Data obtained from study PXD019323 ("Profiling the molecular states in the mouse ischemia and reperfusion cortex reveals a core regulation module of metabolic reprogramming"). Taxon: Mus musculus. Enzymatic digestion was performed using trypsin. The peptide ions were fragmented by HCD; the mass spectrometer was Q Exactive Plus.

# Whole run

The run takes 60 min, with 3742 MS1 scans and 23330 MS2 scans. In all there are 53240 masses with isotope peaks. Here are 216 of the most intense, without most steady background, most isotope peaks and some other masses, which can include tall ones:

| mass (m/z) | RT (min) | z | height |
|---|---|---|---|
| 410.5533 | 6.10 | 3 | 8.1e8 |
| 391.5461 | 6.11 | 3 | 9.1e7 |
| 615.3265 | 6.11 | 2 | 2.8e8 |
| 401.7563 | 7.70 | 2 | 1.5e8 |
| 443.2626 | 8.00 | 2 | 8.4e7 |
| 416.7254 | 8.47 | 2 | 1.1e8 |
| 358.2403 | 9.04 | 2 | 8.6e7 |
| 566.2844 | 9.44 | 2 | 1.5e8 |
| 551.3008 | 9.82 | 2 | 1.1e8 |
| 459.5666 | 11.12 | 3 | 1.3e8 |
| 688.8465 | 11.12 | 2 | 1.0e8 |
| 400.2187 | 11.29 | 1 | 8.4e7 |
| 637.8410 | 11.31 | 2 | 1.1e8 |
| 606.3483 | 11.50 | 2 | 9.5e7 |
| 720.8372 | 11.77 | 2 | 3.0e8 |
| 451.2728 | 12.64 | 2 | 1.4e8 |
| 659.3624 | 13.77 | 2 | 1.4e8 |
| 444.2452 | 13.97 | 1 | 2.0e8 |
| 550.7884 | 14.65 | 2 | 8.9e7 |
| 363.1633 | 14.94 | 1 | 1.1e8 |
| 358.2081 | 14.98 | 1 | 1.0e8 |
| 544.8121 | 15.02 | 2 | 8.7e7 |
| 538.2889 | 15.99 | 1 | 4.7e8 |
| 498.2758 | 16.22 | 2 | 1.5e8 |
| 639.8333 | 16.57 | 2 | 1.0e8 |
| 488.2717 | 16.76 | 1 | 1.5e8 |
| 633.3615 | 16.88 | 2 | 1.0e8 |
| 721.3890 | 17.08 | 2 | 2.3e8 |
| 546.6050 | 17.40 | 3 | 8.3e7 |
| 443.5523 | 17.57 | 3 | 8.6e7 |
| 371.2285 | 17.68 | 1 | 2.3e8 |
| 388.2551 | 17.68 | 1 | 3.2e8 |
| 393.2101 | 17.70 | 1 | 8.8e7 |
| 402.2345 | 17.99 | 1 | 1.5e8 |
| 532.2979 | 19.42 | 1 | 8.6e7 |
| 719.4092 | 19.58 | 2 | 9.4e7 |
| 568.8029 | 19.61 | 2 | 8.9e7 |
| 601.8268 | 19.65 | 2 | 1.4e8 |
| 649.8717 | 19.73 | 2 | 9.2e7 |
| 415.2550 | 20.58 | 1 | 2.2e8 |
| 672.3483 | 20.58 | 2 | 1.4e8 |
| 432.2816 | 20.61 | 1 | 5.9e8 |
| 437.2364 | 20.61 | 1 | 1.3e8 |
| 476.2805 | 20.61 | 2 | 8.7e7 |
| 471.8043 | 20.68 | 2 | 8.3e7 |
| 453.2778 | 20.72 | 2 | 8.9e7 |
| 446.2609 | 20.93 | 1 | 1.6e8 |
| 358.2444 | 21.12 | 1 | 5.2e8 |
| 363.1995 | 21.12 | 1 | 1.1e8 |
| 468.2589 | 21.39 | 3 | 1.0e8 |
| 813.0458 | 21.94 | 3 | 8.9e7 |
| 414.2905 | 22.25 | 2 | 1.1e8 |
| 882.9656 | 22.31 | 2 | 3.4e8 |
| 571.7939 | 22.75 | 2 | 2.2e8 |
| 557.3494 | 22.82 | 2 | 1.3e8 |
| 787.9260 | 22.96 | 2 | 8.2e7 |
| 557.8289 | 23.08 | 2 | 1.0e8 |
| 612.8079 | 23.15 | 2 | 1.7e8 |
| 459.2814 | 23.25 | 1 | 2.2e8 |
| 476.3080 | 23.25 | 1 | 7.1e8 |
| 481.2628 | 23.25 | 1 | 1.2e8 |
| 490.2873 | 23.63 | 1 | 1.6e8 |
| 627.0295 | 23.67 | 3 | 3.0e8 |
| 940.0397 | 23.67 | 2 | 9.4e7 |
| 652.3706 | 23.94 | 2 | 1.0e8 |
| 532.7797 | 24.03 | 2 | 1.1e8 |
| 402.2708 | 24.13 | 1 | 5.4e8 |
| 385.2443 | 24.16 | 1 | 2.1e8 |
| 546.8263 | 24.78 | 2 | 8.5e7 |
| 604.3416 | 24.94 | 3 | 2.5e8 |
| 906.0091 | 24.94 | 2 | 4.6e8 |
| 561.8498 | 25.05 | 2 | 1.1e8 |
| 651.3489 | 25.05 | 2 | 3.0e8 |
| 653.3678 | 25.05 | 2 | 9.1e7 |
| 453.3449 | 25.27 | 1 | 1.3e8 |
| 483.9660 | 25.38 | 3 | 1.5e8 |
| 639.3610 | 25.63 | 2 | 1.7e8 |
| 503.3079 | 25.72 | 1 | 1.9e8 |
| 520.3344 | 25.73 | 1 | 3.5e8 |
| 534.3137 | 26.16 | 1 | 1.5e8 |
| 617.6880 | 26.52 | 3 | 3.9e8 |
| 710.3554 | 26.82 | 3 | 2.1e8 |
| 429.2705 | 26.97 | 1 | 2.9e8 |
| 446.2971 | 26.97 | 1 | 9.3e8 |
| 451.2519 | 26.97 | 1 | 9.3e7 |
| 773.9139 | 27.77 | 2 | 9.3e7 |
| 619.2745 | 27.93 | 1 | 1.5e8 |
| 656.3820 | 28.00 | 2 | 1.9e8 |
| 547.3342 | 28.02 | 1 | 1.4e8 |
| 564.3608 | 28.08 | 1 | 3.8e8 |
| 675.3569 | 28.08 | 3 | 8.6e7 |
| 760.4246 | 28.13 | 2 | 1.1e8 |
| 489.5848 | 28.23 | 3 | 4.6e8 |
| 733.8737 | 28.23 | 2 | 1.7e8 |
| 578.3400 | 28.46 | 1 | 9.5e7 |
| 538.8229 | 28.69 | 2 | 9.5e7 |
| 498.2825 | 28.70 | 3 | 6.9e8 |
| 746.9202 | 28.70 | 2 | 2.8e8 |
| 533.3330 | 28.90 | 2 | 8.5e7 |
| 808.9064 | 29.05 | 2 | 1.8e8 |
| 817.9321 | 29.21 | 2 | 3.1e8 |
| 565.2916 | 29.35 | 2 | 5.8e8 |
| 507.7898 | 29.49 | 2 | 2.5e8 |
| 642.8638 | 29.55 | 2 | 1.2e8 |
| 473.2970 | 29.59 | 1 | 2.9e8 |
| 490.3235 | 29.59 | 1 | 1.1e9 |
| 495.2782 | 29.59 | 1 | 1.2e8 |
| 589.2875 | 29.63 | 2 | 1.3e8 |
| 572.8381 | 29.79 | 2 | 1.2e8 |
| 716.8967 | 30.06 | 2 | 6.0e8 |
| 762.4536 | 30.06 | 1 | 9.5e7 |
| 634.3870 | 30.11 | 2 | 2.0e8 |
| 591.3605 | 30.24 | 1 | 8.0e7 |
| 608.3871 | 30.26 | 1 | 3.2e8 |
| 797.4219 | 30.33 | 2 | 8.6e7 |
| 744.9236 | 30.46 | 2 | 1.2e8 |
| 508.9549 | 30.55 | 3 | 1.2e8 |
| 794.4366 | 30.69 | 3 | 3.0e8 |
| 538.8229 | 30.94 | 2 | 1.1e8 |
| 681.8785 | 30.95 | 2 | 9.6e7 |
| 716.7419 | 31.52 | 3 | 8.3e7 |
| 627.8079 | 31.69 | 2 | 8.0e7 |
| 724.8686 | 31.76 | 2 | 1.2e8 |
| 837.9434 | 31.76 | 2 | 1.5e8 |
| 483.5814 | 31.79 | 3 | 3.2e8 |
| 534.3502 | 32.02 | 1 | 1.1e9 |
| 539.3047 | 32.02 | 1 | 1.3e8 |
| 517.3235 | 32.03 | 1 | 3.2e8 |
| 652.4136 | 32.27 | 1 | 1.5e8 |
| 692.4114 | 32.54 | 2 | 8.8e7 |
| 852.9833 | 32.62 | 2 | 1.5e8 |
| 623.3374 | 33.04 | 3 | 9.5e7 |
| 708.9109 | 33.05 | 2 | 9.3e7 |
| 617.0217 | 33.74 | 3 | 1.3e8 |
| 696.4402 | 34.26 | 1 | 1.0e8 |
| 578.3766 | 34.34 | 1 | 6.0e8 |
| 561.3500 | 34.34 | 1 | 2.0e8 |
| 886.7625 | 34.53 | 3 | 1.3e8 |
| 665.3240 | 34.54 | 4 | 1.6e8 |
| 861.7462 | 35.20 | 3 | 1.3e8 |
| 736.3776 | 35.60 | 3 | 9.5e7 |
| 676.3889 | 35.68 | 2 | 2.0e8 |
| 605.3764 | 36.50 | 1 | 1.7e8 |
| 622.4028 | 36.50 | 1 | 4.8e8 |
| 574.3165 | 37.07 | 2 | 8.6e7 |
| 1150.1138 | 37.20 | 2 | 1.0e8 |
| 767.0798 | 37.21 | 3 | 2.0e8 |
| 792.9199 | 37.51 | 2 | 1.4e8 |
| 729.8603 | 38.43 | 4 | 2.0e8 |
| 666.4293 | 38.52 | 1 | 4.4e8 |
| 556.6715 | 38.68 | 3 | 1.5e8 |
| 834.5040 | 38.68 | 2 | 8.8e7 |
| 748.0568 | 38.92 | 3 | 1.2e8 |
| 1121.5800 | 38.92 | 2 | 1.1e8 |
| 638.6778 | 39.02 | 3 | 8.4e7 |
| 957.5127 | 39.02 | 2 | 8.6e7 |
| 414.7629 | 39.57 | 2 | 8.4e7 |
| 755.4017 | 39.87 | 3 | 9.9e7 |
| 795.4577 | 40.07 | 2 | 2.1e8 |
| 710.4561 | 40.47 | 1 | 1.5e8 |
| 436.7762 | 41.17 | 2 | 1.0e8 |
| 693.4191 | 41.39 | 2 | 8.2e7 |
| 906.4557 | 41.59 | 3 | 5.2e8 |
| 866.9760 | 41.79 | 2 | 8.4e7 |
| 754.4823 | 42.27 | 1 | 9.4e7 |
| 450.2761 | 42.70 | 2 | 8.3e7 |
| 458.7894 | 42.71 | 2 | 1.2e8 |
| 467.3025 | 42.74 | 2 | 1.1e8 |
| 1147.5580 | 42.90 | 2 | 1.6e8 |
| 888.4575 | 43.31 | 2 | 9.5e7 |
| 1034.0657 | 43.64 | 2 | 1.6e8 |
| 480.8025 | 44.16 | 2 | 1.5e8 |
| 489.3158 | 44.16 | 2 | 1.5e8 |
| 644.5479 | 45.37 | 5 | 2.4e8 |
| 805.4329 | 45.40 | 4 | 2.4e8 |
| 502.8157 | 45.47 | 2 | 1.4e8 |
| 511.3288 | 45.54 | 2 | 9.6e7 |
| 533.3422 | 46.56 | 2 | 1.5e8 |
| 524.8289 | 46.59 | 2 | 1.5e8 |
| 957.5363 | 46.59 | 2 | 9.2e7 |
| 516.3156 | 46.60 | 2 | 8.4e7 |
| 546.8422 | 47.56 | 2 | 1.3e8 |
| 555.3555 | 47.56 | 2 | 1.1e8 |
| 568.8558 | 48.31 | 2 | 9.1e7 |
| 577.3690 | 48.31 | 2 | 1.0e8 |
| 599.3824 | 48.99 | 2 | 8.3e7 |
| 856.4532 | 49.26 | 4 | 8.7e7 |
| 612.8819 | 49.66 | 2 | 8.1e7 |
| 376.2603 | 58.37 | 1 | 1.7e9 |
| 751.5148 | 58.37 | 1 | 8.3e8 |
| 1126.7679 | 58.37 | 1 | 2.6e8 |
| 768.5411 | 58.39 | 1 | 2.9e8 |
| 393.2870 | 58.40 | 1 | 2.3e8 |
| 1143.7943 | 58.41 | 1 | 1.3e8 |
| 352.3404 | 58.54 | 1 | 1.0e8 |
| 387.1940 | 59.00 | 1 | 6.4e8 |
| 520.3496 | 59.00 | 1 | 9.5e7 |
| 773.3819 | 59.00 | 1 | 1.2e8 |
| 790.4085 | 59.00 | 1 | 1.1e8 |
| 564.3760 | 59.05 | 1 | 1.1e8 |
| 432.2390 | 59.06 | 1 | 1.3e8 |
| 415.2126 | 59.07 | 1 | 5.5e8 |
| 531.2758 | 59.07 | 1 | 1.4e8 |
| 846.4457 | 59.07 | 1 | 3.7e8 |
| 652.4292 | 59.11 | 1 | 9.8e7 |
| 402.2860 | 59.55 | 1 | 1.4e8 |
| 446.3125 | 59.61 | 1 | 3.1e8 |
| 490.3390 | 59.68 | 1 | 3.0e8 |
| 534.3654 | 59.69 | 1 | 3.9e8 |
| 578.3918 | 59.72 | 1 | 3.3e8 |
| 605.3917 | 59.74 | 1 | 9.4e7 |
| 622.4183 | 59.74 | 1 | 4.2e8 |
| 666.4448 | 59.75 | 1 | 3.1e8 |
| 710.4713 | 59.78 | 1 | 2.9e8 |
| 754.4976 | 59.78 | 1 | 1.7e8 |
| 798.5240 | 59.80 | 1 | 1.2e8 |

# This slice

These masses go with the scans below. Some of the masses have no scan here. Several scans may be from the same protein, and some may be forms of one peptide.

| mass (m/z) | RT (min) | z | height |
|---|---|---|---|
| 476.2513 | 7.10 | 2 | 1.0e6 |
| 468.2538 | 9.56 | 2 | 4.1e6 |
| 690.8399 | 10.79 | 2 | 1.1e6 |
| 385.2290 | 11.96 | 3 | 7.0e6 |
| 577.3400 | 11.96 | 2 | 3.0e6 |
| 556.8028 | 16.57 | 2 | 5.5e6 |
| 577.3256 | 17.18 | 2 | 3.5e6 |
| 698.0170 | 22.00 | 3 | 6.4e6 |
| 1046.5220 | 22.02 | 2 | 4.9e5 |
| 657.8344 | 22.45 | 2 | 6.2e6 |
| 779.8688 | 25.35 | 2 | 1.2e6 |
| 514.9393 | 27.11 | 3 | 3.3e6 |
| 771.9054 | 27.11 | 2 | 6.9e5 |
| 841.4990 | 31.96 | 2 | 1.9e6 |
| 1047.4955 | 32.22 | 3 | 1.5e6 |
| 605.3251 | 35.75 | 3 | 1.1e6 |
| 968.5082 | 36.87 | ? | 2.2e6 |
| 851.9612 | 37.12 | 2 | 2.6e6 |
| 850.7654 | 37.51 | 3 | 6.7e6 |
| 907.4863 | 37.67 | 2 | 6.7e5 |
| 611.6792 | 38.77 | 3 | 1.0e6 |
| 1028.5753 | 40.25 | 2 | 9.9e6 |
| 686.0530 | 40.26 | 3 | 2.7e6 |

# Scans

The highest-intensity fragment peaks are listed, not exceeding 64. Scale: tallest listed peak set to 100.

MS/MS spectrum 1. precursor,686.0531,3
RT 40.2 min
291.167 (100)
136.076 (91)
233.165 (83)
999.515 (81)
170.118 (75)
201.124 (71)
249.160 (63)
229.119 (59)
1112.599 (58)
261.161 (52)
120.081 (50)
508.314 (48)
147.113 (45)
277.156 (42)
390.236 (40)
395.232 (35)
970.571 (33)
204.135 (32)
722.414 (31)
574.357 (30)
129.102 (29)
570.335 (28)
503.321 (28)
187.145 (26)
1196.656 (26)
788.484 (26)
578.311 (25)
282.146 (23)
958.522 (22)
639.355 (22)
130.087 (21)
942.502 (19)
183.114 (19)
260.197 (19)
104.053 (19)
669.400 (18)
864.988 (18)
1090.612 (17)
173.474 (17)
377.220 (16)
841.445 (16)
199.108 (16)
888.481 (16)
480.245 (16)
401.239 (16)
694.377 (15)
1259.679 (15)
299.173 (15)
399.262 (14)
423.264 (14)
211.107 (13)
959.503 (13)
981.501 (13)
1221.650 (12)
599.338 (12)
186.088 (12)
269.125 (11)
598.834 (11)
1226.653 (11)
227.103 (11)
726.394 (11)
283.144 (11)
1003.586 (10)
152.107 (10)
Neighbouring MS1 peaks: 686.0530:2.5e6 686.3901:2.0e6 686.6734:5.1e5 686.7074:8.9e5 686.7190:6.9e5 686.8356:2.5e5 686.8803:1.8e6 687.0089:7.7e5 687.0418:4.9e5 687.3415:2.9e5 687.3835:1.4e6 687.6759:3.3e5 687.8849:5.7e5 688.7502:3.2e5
Peptide candidates:
  EVVPPSIIMSSQK(hib)ALVSGK - fairly high, 90%
Protein: NADH dehydrogenase [ubiquinone] 1 alpha subcomplex subunit 7 (Ndufa7, Q9Z1P6)
Explained peaks:
ion	m/z
M immonium	104.053
y1-H2O	129.102
y1-NH3	130.087
y1	147.113
a2	201.124
y2	204.135
b2-H2O	211.107
b2	229.119
internal PPS	282.146
y3	291.167
y4	390.236
internal PPSI	395.232
internal K(hib)AL	399.262
y5	503.321
internal PPSII	508.314
y6	574.357
internal PPSIIM	639.355
b7	722.414
y7	788.484
y16^2	864.988
y9	1003.586
y10	1090.612
y11	1221.650

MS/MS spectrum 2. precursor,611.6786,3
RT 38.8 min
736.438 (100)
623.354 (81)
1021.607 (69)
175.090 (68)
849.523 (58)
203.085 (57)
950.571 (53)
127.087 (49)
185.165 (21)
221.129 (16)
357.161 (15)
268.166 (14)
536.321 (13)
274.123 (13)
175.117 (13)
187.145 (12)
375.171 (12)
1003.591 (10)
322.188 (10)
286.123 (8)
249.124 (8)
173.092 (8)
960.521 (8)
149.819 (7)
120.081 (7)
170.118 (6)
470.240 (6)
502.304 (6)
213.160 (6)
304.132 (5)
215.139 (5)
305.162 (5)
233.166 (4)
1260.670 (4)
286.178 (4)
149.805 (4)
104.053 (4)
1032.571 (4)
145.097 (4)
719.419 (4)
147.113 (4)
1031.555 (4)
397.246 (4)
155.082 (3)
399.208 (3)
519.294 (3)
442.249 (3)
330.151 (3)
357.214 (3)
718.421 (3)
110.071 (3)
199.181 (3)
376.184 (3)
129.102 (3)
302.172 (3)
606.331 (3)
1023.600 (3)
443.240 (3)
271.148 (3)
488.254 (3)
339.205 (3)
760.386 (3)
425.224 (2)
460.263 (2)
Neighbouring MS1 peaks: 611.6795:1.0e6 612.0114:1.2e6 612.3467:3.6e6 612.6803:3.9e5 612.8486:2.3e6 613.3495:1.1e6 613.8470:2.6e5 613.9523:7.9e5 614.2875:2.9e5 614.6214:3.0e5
Peptide candidates:
  VITFIDLAGHEK(hib)YLK - very low, 20%
  VITFIDLAGHEKYLK(hib) - very low, 5%
  another sequence or form - medium, 75%
Too few site-determining ions to place the modification firmly.
Protein: GTP-binding protein 1 (Gtpbp1, O08582), if the peptide is right
Explained peaks under the best match:
ion	m/z
H immonium	110.071
F immonium	120.081
y1-H2O	129.102
y1	147.113
a2	185.165
b2	213.160
y6-H2O^2	443.240
y7	960.521
y8	1031.555

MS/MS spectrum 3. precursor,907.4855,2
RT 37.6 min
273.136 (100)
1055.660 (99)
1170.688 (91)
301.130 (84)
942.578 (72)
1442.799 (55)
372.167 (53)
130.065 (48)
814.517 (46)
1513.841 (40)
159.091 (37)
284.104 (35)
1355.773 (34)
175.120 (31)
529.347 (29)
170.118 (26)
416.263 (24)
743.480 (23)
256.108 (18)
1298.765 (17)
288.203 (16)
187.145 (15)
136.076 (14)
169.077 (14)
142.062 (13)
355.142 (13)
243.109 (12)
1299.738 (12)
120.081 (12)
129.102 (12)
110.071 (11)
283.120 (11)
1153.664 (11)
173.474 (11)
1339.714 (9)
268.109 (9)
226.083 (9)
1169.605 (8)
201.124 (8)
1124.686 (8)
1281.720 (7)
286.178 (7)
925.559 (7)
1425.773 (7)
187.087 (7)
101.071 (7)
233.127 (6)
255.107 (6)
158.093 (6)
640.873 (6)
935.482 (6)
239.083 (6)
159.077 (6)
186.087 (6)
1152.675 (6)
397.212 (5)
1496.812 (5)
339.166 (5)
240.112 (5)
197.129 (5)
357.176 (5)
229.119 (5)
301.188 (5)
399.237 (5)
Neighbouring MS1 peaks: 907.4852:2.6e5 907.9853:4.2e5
Peptide candidates:
  NWASGQDLQAK(hib)LQLR - fairly high, 90%
Protein: NADH dehydrogenase [ubiquinone] 1 alpha subcomplex subunit 7 (Ndufa7, Q9Z1P6)
Explained peaks:
ion	m/z
Q immonium	101.071
y1-NH3	158.093
internal AS	159.077
W immonium	159.091
y1	175.120
internal GQ	186.087
internal DL-CO	201.124
internal DL	229.119
a2	273.136
b2-H2O	283.120
b2-NH3	284.104
internal AK(hib)	286.178
y2	288.203
b2	301.130
b3-NH3	355.142
internal QDL	357.176
b3	372.167
y3-NH3	399.237
y3	416.263
y4	529.347
y10-H2O^2	640.873
y5	743.480
y6	814.517
y7	942.578
y8	1055.660
y9-H2O	1152.675
y9-NH3	1153.664
y9	1170.688
y10-NH3	1281.720
y11	1355.773
y12-NH3	1425.773
y12	1442.799
y13-NH3	1496.812
y13	1513.841

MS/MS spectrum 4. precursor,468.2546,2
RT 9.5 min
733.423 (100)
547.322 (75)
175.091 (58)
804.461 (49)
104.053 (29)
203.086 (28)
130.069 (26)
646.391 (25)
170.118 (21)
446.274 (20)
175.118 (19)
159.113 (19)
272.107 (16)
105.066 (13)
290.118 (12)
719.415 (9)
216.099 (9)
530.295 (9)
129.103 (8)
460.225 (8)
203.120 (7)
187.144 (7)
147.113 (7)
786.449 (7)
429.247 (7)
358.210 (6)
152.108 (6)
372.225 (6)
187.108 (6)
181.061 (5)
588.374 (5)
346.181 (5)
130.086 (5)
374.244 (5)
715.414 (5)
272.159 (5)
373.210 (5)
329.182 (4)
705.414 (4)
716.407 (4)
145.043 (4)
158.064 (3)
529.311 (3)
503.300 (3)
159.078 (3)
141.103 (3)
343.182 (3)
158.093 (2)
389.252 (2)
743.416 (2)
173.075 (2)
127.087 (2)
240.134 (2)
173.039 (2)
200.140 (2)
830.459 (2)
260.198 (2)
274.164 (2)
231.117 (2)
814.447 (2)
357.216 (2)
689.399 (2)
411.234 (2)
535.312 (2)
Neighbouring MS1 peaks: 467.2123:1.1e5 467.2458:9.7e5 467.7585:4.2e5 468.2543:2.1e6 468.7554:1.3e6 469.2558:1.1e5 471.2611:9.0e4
Peptide candidates:
  MASVTGK(hib)R - fairly high, 90%
Protein: Glycerol-3-phosphate dehydrogenase, mitochondrial (Gpd2, Q64521)
Explained peaks:
ion	m/z
M immonium	104.053
y1-NH3	158.093
internal AS	159.078
internal SV-CO	159.113
a2	175.091
y1	175.118
internal SV	187.108
b2	203.086
b3-H2O	272.107
y4^2	274.164
b3	290.118
y6-H2O^2	358.210
y2-NH3	372.225
internal TGK(hib)	373.210
y2	389.252
y3-NH3	429.247
y3	446.274
y4-H2O	529.311
y4-NH3	530.295
y4	547.322
y5	646.391
y6-H2O	715.414
y6	733.423
y7-H2O	786.449
y7	804.461

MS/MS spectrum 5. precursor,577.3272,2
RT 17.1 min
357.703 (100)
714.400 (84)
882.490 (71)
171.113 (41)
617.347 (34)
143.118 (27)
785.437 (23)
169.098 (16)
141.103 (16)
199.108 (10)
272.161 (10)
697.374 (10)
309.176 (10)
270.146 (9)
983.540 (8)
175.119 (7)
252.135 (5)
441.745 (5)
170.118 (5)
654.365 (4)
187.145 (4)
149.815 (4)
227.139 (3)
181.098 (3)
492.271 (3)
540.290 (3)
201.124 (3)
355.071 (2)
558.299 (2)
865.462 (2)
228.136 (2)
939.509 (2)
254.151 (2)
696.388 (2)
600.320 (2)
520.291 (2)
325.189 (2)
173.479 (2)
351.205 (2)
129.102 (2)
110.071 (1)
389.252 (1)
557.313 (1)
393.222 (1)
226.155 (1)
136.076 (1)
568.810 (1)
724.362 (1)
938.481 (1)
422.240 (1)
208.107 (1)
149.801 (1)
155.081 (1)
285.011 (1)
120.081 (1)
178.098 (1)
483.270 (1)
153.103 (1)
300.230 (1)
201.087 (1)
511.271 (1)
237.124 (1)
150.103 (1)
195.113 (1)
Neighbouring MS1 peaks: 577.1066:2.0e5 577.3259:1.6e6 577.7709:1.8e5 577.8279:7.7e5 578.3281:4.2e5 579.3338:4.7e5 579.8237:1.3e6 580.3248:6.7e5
Peptide candidates:
  AVTPAPPMK(hib)R - fairly high, 90%
Protein: NADH dehydrogenase [ubiquinone] 1 alpha subcomplex subunit 7 (Ndufa7, Q9Z1P6)
Explained peaks:
ion	m/z
internal PA-CO	141.103
a2	143.118
b2-H2O	153.103
internal PA	169.098
b2	171.113
y1	175.119
internal TP-H2O	181.098
internal PP	195.113
internal TP	199.108
internal VT	201.124
internal TPA-H2O	252.135
b3-H2O	254.151
internal TPA	270.146
b3	272.161
b4-H2O	351.205
y5^2	357.703
y2	389.252
y6^2	393.222
b5-H2O	422.240
y7^2	441.745
y8-H2O^2	483.270
y8^2	492.271
y3	520.291
internal PPMK(hib)	540.290
p-NH3^2	568.810
y4-NH3	600.320
y4	617.347
y5-NH3	697.374
y5	714.400
y6	785.437
y7-NH3	865.462
y7	882.490
y8	983.540

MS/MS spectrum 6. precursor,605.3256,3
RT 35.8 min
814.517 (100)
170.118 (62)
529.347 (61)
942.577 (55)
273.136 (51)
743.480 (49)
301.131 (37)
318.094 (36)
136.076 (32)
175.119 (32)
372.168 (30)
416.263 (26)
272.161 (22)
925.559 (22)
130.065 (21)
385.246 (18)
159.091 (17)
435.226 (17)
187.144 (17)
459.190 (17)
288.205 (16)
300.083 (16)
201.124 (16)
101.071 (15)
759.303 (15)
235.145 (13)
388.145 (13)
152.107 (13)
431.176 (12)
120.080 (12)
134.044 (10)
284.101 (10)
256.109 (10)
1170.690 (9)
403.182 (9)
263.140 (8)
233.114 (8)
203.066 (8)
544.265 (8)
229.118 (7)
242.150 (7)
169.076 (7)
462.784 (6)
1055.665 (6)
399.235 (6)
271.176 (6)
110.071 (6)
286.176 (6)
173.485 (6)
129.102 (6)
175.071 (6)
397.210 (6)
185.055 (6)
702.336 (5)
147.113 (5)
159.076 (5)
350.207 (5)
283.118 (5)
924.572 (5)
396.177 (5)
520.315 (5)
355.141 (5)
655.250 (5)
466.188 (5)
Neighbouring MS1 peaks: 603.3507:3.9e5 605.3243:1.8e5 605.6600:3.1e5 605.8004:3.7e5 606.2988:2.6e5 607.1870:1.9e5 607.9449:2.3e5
The same neutral mass as scan 3, in a different charge state, but 2 min earlier. Recurring here: scan 3's y2, y3, y4, y5, y6, y7, y8 and y9.
Peptide candidates:
  NWASGQDLQAK(hib)LQLR - fairly high, 90%
Protein: NADH dehydrogenase [ubiquinone] 1 alpha subcomplex subunit 7 (Ndufa7, Q9Z1P6)
Explained peaks:
ion	m/z
Q immonium	101.071
internal AS	159.076
W immonium	159.091
y1	175.119
internal DL-CO	201.124
internal DL	229.118
internal LQ	242.150
y2-NH3	271.176
a2	273.136
b2-H2O	283.118
b2-NH3	284.101
internal AK(hib)	286.176
y2	288.205
b2	301.131
b3-NH3	355.141
b3	372.168
internal SGQD	388.145
y3-NH3	399.235
y3	416.263
y4	529.347
y5	743.480
b7	759.303
y6	814.517
y7-NH3	925.559
y7	942.577
y8	1055.665
y9	1170.690

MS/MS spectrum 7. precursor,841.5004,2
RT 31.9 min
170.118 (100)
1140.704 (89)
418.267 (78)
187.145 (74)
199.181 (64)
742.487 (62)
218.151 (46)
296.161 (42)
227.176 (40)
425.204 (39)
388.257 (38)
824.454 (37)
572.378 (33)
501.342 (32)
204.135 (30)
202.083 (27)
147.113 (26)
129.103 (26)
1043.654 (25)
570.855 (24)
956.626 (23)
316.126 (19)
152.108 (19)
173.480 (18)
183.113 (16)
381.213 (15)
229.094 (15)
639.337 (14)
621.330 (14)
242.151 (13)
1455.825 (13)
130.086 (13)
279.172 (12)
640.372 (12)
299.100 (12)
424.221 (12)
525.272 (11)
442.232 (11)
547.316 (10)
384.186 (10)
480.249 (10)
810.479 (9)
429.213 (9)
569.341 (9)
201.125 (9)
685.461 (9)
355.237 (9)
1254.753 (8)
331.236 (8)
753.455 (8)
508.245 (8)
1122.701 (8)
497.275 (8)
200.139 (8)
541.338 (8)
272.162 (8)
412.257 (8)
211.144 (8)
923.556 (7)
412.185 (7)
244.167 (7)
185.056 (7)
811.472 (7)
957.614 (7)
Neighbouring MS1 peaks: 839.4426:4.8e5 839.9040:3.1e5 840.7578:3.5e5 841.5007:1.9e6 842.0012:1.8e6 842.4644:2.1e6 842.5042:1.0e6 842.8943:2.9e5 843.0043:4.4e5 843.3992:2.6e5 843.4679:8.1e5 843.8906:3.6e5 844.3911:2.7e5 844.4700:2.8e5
Peptide candidates:
  ILSNNPSK(hib)GLALGIAK - fairly high, 90%
Protein: Glutathione synthetase (Gss, P51855)
Explained peaks:
ion	m/z
y1-H2O	129.103
y1-NH3	130.086
y1	147.113
a2	199.181
y2-H2O	200.139
y2-NH3	201.125
internal SN	202.083
y2	218.151
b2	227.176
internal NN	229.094
internal GLA	242.151
internal K(hib)G-CO	244.167
internal K(hib)G	272.162
internal SNN	316.126
y3	331.236
internal GLAL	355.237
y4	388.257
internal LSNN	429.213
y5	501.342
b5-NH3	525.272
y11^2	570.855
y6	572.378
internal PSK(hib)GLA	640.372
y7	685.461
y8	742.487
y9	956.626
y10	1043.654
y11-H2O	1122.701
y11	1140.704
y12	1254.753
y14	1455.825

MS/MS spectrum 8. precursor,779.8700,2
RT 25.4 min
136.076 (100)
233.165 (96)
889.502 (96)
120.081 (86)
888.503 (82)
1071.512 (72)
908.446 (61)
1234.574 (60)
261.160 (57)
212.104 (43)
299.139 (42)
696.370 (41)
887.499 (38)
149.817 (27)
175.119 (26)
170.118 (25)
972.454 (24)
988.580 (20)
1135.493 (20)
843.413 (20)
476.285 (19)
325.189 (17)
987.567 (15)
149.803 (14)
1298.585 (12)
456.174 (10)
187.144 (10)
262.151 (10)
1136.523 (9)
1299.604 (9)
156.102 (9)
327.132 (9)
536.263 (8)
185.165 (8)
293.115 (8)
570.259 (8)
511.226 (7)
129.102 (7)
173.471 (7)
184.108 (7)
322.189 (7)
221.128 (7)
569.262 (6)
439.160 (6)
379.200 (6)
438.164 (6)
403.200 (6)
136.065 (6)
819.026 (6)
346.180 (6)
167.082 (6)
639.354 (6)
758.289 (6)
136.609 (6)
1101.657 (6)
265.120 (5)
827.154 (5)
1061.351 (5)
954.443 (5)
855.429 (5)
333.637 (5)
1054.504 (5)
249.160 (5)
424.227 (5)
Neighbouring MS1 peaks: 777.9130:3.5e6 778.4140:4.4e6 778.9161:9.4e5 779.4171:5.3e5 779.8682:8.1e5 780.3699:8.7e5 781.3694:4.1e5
Peptide candidates:
  FLYYEM(ox)GYK(hib)SR - fairly high, 90%
Protein: Glycerol-3-phosphate dehydrogenase, mitochondrial (Gpd2, Q64521)
Explained peaks:
ion	m/z
F immonium	120.081
Y immonium	136.076
y1	175.119
a2	233.165
b2	261.160
y2	262.151
b3	424.227
y3	476.285
internal LYYE	569.262
y4	639.354
y5	696.370
y6	843.413
y7-CH4SO	908.446
y7-H2O	954.443
y7	972.454
y8-CH4SO	1071.512
y8	1135.493
y9-CH4SO	1234.574
y9	1298.585

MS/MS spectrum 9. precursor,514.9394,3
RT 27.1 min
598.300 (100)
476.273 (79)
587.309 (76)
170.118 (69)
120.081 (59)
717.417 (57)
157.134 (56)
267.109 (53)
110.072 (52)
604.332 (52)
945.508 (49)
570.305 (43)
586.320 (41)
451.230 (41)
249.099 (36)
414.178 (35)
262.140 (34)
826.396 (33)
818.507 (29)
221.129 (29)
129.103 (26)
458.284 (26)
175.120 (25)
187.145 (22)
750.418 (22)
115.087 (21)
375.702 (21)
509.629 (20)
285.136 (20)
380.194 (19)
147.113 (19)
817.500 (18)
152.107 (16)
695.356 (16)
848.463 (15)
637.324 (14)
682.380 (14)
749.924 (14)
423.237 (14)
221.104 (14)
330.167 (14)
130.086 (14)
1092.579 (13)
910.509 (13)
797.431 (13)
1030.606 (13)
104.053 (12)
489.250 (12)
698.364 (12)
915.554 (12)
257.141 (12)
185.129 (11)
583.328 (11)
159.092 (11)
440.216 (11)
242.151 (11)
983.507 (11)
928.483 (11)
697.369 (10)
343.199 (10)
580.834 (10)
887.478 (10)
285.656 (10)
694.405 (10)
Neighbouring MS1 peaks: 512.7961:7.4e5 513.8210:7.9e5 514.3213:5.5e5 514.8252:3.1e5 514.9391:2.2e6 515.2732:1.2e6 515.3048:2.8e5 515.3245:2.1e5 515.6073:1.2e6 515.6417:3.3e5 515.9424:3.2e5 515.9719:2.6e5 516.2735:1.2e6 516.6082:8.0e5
Peptide candidates:
  ALEHFPMLQK(hib)DK - fairly high, 90%
Protein: Glycerol-3-phosphate dehydrogenase, mitochondrial (Gpd2, Q64521)
Explained peaks:
ion	m/z
M immonium	104.053
H immonium	110.072
F immonium	120.081
y1-H2O	129.103
y1-NH3	130.086
y1	147.113
a2	157.134
b2	185.129
internal LQ	242.151
internal EH-H2O	249.099
internal HF-CO	257.141
y2	262.140
internal EH	267.109
internal HF	285.136
internal K(hib)D	330.167
internal QK(hib)	343.199
internal LEH	380.194
internal EHF	414.178
a4	423.237
b4	451.230
y3	476.273
a5	570.305
y4-H2O	586.320
y4-NH3	587.309
b5	598.300
y4	604.332
b6	695.356
y5	717.417
b7	826.396
y6	848.463
y7-NH3	928.483
y7	945.508
y8	1092.579

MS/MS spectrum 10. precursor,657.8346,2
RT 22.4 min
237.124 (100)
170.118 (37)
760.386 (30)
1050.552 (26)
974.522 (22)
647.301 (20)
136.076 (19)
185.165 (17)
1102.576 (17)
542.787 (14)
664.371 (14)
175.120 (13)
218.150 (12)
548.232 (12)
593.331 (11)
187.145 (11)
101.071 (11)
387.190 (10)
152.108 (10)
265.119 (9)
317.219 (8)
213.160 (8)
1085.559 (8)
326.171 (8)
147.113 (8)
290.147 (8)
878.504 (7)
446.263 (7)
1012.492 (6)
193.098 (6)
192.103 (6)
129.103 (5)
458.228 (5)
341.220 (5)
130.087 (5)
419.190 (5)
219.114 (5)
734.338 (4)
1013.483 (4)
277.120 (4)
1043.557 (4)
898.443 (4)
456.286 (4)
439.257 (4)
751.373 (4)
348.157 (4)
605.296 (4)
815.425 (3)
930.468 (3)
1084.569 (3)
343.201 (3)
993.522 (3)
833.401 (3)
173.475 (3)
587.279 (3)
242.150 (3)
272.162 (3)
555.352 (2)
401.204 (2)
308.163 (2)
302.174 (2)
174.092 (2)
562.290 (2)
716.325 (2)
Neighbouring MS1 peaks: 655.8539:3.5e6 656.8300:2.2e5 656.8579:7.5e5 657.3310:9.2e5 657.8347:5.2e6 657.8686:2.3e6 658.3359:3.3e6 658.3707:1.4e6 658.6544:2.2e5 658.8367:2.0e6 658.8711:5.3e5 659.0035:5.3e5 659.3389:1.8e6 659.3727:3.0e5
Peptide candidates:
  TYGDK(hib)AFEVAK - fairly high, 90%
Protein: Glycerol-3-phosphate dehydrogenase, mitochondrial (Gpd2, Q64521)
Explained peaks:
ion	m/z
y1-H2O	129.103
y1-NH3	130.087
Y immonium	136.076
y1	147.113
y2	218.150
a2	237.124
b2	265.119
y3	317.219
internal AFE	348.157
internal GDK(hib)	387.190
internal DK(hib)A	401.204
y4	446.263
internal GDK(hib)A	458.228
internal K(hib)AFE	562.290
y5	593.331
y6	664.371
y7	878.504
y8	993.522
y9	1050.552

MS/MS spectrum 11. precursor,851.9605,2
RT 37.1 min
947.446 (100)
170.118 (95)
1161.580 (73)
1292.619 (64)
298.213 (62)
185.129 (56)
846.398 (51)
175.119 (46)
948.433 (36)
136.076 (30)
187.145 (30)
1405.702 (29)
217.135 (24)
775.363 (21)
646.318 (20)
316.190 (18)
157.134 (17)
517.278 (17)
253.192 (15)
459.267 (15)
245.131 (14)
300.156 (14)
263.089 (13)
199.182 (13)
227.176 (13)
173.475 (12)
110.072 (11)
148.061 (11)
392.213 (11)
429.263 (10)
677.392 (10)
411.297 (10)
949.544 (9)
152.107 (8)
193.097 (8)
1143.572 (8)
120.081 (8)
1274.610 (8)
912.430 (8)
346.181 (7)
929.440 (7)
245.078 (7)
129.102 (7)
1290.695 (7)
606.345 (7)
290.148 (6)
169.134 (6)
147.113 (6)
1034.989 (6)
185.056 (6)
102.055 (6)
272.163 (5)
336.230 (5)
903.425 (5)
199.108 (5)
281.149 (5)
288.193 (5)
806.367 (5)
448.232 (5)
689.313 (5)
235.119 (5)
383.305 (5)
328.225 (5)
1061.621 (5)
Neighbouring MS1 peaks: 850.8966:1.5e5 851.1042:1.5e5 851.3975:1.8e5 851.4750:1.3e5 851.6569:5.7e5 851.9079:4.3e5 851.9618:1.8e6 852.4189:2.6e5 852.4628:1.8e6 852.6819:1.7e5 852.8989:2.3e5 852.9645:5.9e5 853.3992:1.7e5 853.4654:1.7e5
Peptide candidates:
  LAILMK(hib)TAEENLDR - fairly high, 90%
Protein: Glycerol-3-phosphate dehydrogenase, mitochondrial (Gpd2, Q64521)
Explained peaks:
ion	m/z
E immonium	102.055
a2	157.134
y1	175.119
b2	185.129
internal IL-CO	199.182
internal IL	227.176
internal LM	245.131
internal K(hib)T-CO	288.193
y2	290.148
b3	298.213
internal K(hib)T	316.190
internal MK(hib)	346.181
a4	383.305
b4	411.297
b7^2	429.263
internal LMK(hib)	459.267
y4	517.278
y5	646.318
y6	775.363
y7	846.398
y8-H2O	929.440
y8	947.446
y9-H2O	1143.572
y9	1161.580
y10-H2O	1274.610
y10	1292.619
y11	1405.702

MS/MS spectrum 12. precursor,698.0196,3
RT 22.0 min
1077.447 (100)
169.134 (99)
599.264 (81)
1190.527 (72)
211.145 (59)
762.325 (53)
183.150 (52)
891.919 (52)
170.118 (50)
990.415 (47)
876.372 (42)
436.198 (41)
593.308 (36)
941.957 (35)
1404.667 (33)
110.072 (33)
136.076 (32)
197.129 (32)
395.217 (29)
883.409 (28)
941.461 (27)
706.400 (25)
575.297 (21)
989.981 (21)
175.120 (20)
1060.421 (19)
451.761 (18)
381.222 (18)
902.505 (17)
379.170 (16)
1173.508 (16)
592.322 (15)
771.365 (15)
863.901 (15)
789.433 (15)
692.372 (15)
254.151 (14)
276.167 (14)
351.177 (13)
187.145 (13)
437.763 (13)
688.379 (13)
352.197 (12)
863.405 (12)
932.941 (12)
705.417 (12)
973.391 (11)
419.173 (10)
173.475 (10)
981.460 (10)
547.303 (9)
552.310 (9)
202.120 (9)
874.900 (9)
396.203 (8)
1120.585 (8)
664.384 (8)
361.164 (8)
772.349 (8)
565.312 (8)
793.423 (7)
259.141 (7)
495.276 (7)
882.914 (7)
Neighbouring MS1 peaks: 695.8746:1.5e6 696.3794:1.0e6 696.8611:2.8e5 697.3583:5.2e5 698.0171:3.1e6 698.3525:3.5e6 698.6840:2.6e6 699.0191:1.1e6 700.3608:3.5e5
Peptide candidates:
  LPVGPSHK(hib)LSNNYYC(cam)TR - fairly high, 90%
Protein: NADH dehydrogenase [ubiquinone] 1 alpha subcomplex subunit 7 (Ndufa7, Q9Z1P6)
Explained peaks:
ion	m/z
H immonium	110.072
Y immonium	136.076
internal PV-CO	169.134
y1	175.120
a2	183.150
internal PV	197.129
b2	211.145
internal PVG	254.151
y2-NH3	259.141
y2	276.167
internal HK(hib)	352.197
y3-NH3	419.173
y3	436.198
b8^2	451.761
internal PVGPSH	575.297
y4	599.264
b7	688.379
y5	762.325
y11^2	771.365
y13^2	863.405
y13^2 isotope	863.901
y6	876.372
y14-H2O^2	882.914
y14-NH3^2	883.409
y14^2	891.919
b8	902.505
y15-NH3^2	932.941
y15^2	941.461
y15^2 isotope	941.957
y7-NH3	973.391
y16-NH3^2	981.460
y16^2	989.981
y7	990.415
y8-NH3	1060.421
y8	1077.447
y9-NH3	1173.508
y9	1190.527
y10	1404.667

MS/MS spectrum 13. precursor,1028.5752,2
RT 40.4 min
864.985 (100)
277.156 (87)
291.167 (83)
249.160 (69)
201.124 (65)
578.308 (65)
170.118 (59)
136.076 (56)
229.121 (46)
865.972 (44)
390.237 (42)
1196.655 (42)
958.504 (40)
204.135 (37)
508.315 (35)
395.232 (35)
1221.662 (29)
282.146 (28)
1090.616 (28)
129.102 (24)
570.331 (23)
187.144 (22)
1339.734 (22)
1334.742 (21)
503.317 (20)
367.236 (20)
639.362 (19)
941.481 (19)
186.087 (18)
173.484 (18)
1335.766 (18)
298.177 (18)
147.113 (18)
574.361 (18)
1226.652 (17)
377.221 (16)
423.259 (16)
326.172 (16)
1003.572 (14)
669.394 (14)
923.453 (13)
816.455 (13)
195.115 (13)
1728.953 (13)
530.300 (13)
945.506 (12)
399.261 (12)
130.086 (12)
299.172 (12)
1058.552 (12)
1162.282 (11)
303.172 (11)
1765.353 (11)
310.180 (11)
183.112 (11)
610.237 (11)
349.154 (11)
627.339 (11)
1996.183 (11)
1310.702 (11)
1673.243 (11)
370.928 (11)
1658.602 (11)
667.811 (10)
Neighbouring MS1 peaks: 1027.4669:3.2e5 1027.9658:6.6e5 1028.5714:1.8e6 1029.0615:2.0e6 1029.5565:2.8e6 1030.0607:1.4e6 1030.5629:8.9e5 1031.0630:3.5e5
Same neutral mass as scan 1, in a different charge state and at about the same time. The peaks in common include scan 1's y3, y4, y5, y6, y9, y10, y11 and y16^2.
Peptide candidates:
  EVVPPSIIMSSQK(hib)ALVSGK - fairly high, 85%
  another sequence or form - very low, 15%
Protein: NADH dehydrogenase [ubiquinone] 1 alpha subcomplex subunit 7 (Ndufa7, Q9Z1P6)
Explained peaks:
ion	m/z
y1-H2O	129.102
y1-NH3	130.086
y1	147.113
a2	201.124
y2	204.135
b2	229.121
internal PPS	282.146
y3	291.167
internal PSI	298.177
b3-H2O	310.180
y4	390.237
internal PPSI	395.232
internal K(hib)AL	399.261
y5	503.317
internal PPSII	508.315
y6	574.361
y15^2	816.455
y16^2	864.985
y9	1003.572
y10	1090.616
y11	1221.662
y12	1334.742
y16	1728.953

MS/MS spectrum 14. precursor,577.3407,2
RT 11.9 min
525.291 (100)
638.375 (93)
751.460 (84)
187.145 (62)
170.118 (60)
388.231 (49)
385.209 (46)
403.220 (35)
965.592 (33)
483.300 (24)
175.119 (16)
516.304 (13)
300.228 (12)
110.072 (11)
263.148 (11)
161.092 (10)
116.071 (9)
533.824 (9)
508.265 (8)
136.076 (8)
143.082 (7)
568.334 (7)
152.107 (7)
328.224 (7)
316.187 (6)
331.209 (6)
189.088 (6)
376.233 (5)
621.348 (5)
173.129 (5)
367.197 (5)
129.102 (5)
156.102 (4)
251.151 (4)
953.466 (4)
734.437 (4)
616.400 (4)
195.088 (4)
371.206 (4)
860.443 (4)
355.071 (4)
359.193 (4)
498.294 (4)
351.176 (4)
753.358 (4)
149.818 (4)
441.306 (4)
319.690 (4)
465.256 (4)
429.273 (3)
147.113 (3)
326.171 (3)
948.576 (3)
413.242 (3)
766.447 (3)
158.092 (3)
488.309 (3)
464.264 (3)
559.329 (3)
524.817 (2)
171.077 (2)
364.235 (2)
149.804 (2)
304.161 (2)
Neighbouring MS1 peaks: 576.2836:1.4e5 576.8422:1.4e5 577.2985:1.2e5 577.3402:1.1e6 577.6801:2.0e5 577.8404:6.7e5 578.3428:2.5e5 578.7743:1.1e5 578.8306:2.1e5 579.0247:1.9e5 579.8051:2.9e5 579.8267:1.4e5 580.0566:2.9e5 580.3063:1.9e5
Peptide candidates:
  STK(hib)LIHGGVR - fairly high, 90%
Protein: Glycerol-3-phosphate dehydrogenase, mitochondrial (Gpd2, Q64521)
Explained peaks:
ion	m/z
H immonium	110.072
y1-NH3	158.092
a2	161.092
b2-H2O	171.077
y1	175.119
b2	189.088
internal HG	195.088
internal IH	251.151
y5^2	263.148
internal K(hib)L-CO	300.228
internal TK(hib)	316.187
y6^2	319.690
internal K(hib)L	328.224
y3	331.209
internal HGGV	351.176
internal LIH	364.235
y4-NH3	371.206
y7^2	376.233
b3-H2O	385.209
y4	388.231
b3	403.220
internal TK(hib)L	429.273
internal K(hib)LI	441.306
y8^2	483.300
a4	488.309
b4-H2O	498.294
y5-NH3	508.265
b4	516.304
y9-H2O^2	524.817
y5	525.291
y9^2	533.824
p-H2O^2	568.334
y6-NH3	621.348
y6	638.375
y7-NH3	734.437
y7	751.460
b6	766.447
y8	965.592

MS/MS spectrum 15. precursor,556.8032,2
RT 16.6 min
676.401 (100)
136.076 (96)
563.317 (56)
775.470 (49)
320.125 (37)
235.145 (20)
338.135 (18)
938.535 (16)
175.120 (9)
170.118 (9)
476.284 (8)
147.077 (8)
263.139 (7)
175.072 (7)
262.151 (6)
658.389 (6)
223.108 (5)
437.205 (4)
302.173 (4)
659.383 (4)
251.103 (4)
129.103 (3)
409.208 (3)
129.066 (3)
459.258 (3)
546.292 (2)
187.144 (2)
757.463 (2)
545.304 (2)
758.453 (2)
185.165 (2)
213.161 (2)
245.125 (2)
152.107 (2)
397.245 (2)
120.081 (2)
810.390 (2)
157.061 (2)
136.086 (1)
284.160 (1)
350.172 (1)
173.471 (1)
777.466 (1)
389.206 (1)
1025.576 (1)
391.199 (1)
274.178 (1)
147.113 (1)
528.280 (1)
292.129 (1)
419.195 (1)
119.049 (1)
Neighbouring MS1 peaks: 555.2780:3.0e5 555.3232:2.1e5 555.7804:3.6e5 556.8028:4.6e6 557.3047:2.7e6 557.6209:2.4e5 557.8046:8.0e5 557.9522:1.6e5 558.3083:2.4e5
Peptide candidates:
  SSYVLSK(hib)SR - fairly high, 90%
Protein: Glycerol-3-phosphate dehydrogenase, mitochondrial (Gpd2, Q64521)
Explained peaks:
ion	m/z
Y immonium	136.076
a2	147.077
b2-H2O	157.061
b2	175.072
y1	175.120
internal VL-CO	185.165
internal VL	213.161
internal SY-CO	223.108
internal YV-CO	235.145
y2-NH3	245.125
internal SY	251.103
y2	262.151
internal YV	263.139
internal SK(hib)-CO	274.178
internal SK(hib)-H2O	284.160
internal SK(hib)	302.173
b3-H2O	320.125
b3	338.135
internal SYV	350.172
internal SK(hib)S	389.206
a4	409.208
b4-H2O	419.195
b4	437.205
y3-NH3	459.258
y3	476.284
y4-H2O	545.304
y4-NH3	546.292
y4	563.317
y5-H2O	658.389
y5	676.401
y6-H2O	757.463
y6	775.470
y7	938.535
y8	1025.576

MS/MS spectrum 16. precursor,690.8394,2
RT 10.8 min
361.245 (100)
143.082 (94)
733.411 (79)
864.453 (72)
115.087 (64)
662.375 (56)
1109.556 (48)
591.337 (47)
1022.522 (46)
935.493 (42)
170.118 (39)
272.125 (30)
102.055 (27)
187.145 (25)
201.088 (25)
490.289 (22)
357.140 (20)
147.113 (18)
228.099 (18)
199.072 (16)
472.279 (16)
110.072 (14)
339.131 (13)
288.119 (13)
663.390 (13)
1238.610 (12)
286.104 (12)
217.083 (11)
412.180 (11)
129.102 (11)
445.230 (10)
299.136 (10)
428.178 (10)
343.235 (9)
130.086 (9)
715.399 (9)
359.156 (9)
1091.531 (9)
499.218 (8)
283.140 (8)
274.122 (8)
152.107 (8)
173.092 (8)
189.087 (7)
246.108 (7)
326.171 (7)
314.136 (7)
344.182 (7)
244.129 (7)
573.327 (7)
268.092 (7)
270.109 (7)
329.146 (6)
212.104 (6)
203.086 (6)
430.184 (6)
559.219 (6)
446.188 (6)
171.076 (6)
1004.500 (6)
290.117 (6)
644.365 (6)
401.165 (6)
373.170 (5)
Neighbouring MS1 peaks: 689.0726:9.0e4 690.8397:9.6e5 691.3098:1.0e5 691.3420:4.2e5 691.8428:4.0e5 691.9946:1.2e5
Peptide candidates:
  AAESSAMAATEK(hib)K - fairly high, 90%
Protein: NADH dehydrogenase [ubiquinone] 1 alpha subcomplex subunit 7 (Ndufa7, Q9Z1P6)
Explained peaks:
ion	m/z
E immonium	102.055
a2	115.087
y1-H2O	129.102
y1-NH3	130.086
b2	143.082
y1	147.113
internal AT	173.092
internal ES-CO	189.087
internal ES-H2O	199.072
internal AE	201.088
internal AM	203.086
internal ES	217.083
internal SSA-H2O	228.099
a3	244.129
internal SSA	246.108
internal AES-H2O	270.109
b3	272.125
internal AMA	274.122
internal AES	288.119
internal SAM	290.117
internal EK(hib)-H2O	326.171
y2-H2O	343.235
internal EK(hib)	344.182
b4	359.156
y2	361.245
internal AATE	373.170
b5-H2O	428.178
internal TEK(hib)	445.230
b5	446.188
y3-H2O	472.279
y3	490.289
b6-H2O	499.218
y4-H2O	573.327
y4	591.337
y5-H2O	644.365
y5	662.375
y6-H2O	715.399
y6	733.411
y7	864.453
y8	935.493
y9	1022.522
y10	1109.556

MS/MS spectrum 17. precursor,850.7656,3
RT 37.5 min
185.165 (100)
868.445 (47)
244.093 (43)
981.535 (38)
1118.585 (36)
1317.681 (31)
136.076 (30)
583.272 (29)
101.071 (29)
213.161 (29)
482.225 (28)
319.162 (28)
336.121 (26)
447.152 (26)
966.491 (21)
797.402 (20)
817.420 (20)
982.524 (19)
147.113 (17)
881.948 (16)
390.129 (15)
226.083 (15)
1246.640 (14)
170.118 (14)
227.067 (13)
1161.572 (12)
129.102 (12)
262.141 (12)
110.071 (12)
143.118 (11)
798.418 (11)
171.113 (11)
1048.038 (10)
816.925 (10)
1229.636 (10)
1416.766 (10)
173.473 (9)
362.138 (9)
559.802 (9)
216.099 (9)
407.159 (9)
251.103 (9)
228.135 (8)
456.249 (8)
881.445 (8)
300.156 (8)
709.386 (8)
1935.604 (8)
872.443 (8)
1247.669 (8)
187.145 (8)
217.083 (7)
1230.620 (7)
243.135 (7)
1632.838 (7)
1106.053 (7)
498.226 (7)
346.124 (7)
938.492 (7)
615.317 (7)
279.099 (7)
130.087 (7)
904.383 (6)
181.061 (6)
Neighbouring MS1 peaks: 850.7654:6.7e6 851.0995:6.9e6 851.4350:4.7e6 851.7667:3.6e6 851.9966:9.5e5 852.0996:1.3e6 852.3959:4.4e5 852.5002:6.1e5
Peptide candidates:
  LVQDYGLESEVAQHLAK(hib)TYGDK - fairly high, 90%
Protein: Glycerol-3-phosphate dehydrogenase, mitochondrial (Gpd2, Q64521)
Explained peaks:
ion	m/z
Q immonium	101.071
H immonium	110.071
y1-H2O	129.102
y1-NH3	130.087
Y immonium	136.076
internal GL-CO	143.118
y1	147.113
internal GL	171.113
a2	185.165
b2	213.161
internal QD-CO	216.099
internal ES	217.083
internal VQ	228.135
internal LE	243.135
internal QD	244.093
internal DY-CO	251.103
y2	262.141
internal DY	279.099
internal GLE	300.156
y3	319.162
internal DYG	336.121
internal ESE	346.124
internal QDY	407.159
b4	456.249
y4	482.225
y9^2	559.802
y5	583.272
y10-NH3^2	615.317
y6	797.402
y14^2	816.925
y14^2 isotope	817.420
y7	868.445
y15-H2O^2	872.443
y15^2	881.445
y15^2 isotope	881.948
y17^2	966.491
y8	981.535
y18^2	1048.038
y9	1118.585
y10-NH3	1229.636
y10	1246.640
y11	1317.681
y12	1416.766
y14	1632.838

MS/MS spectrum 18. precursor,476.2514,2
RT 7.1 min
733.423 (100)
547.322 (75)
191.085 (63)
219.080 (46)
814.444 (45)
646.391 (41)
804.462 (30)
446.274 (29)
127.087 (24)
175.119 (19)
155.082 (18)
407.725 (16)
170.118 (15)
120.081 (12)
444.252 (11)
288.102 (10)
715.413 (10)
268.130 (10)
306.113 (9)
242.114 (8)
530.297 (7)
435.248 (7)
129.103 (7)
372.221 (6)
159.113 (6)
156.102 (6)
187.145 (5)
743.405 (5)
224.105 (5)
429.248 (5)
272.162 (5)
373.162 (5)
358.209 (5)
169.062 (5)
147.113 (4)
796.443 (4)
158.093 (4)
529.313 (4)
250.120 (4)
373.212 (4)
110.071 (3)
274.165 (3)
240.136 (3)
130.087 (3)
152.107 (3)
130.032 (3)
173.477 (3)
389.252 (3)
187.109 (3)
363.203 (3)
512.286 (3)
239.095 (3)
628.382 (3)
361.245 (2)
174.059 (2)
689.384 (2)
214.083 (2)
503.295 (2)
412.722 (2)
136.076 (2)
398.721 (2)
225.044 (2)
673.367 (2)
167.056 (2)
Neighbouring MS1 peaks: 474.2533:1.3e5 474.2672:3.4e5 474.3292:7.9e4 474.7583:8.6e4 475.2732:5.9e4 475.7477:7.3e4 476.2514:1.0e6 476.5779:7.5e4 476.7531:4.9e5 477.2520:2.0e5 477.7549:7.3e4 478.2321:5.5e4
Against scan 4, the neutral mass is about 15.99 Da heavier. Shared peaks include that scan's y1, y2, y3, y4, y4^2, y5, y6 and y7. Moved by the same mass: that scan's b2 to 219.080, b3 to 306.113.
Peptide candidates:
  M(ox)ASVTGK(hib)R - fairly high, 90%
Protein: Glycerol-3-phosphate dehydrogenase, mitochondrial (Gpd2, Q64521)
Explained peaks:
ion	m/z
b2-CH4SO	155.082
y1-NH3	158.093
internal SV-CO	159.113
y1	175.119
internal SV	187.109
a2	191.085
b2	219.080
b3-CH4SO	242.114
internal GK(hib)	272.162
y4^2	274.165
b3-H2O	288.102
b3	306.113
y6-H2O^2	358.209
y2-NH3	372.221
internal TGK(hib)	373.212
y2	389.252
y3-NH3	429.248
p-CH4SO^2	444.252
y3	446.274
y4-H2O	529.313
y4-NH3	530.297
y4	547.322
y5-H2O	628.382
y5	646.391
y6-H2O	715.413
y6	733.423
y7	804.462

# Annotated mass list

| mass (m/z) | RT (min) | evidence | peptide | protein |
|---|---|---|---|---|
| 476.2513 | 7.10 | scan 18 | M(ox)ASVTGK(hib)R | Gpd2 |
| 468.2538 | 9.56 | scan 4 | MASVTGK(hib)R | Gpd2 |
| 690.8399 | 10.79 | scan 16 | AAESSAMAATEK(hib)K | Ndufa7 |
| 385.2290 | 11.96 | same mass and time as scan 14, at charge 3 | STK(hib)LIHGGVR | Gpd2 |
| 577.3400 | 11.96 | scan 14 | STK(hib)LIHGGVR | Gpd2 |
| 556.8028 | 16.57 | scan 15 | SSYVLSK(hib)SR | Gpd2 |
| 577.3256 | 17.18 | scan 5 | AVTPAPPMK(hib)R | Ndufa7 |
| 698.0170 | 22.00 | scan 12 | LPVGPSHK(hib)LSNNYYC(cam)TR | Ndufa7 |
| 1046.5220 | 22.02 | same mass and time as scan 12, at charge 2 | LPVGPSHK(hib)LSNNYYC(cam)TR | Ndufa7 |
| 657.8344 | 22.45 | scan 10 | TYGDK(hib)AFEVAK | Gpd2 |
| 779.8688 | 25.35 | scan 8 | FLYYEM(ox)GYK(hib)SR | Gpd2 |
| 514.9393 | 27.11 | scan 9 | ALEHFPMLQK(hib)DK | Gpd2 |
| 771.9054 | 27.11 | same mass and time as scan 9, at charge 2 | ALEHFPMLQK(hib)DK | Gpd2 |
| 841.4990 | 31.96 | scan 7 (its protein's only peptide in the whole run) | ILSNNPSK(hib)GLALGIAK | Gss (rests on one peptide) |
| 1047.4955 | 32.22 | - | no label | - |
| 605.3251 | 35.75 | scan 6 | NWASGQDLQAK(hib)LQLR | Ndufa7 |
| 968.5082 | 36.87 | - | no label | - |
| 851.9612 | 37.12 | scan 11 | LAILMK(hib)TAEENLDR | Gpd2 |
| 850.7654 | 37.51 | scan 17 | LVQDYGLESEVAQHLAK(hib)TYGDK | Gpd2 |
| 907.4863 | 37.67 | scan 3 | NWASGQDLQAK(hib)LQLR | Ndufa7 |
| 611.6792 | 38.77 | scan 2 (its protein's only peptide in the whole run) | VITFIDLAGHEK(hib)YLK (only a guess) | Gtpbp1, if the peptide is right (rests on one peptide) |
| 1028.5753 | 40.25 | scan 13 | EVVPPSIIMSSQK(hib)ALVSGK | Ndufa7 |
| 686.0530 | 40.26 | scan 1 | EVVPPSIIMSSQK(hib)ALVSGK | Ndufa7 |

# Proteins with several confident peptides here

- Scans 1, 3, 5, 6, 12, 13 and 16: 5 peptides of NADH dehydrogenase [ubiquinone] 1 alpha subcomplex subunit 7 (Ndufa7, Q9Z1P6). These scans cover residues 13-27, 41-57 and 62-103 of its 113 residues.
- Scans 4, 8, 9, 10, 11, 14, 15, 17 and 18: 8 peptides of Glycerol-3-phosphate dehydrogenase, mitochondrial (Gpd2, Q64521). These scans cover residues 111-120, 191-211, 483-518, 598-608 and 701-714 of its 727 residues.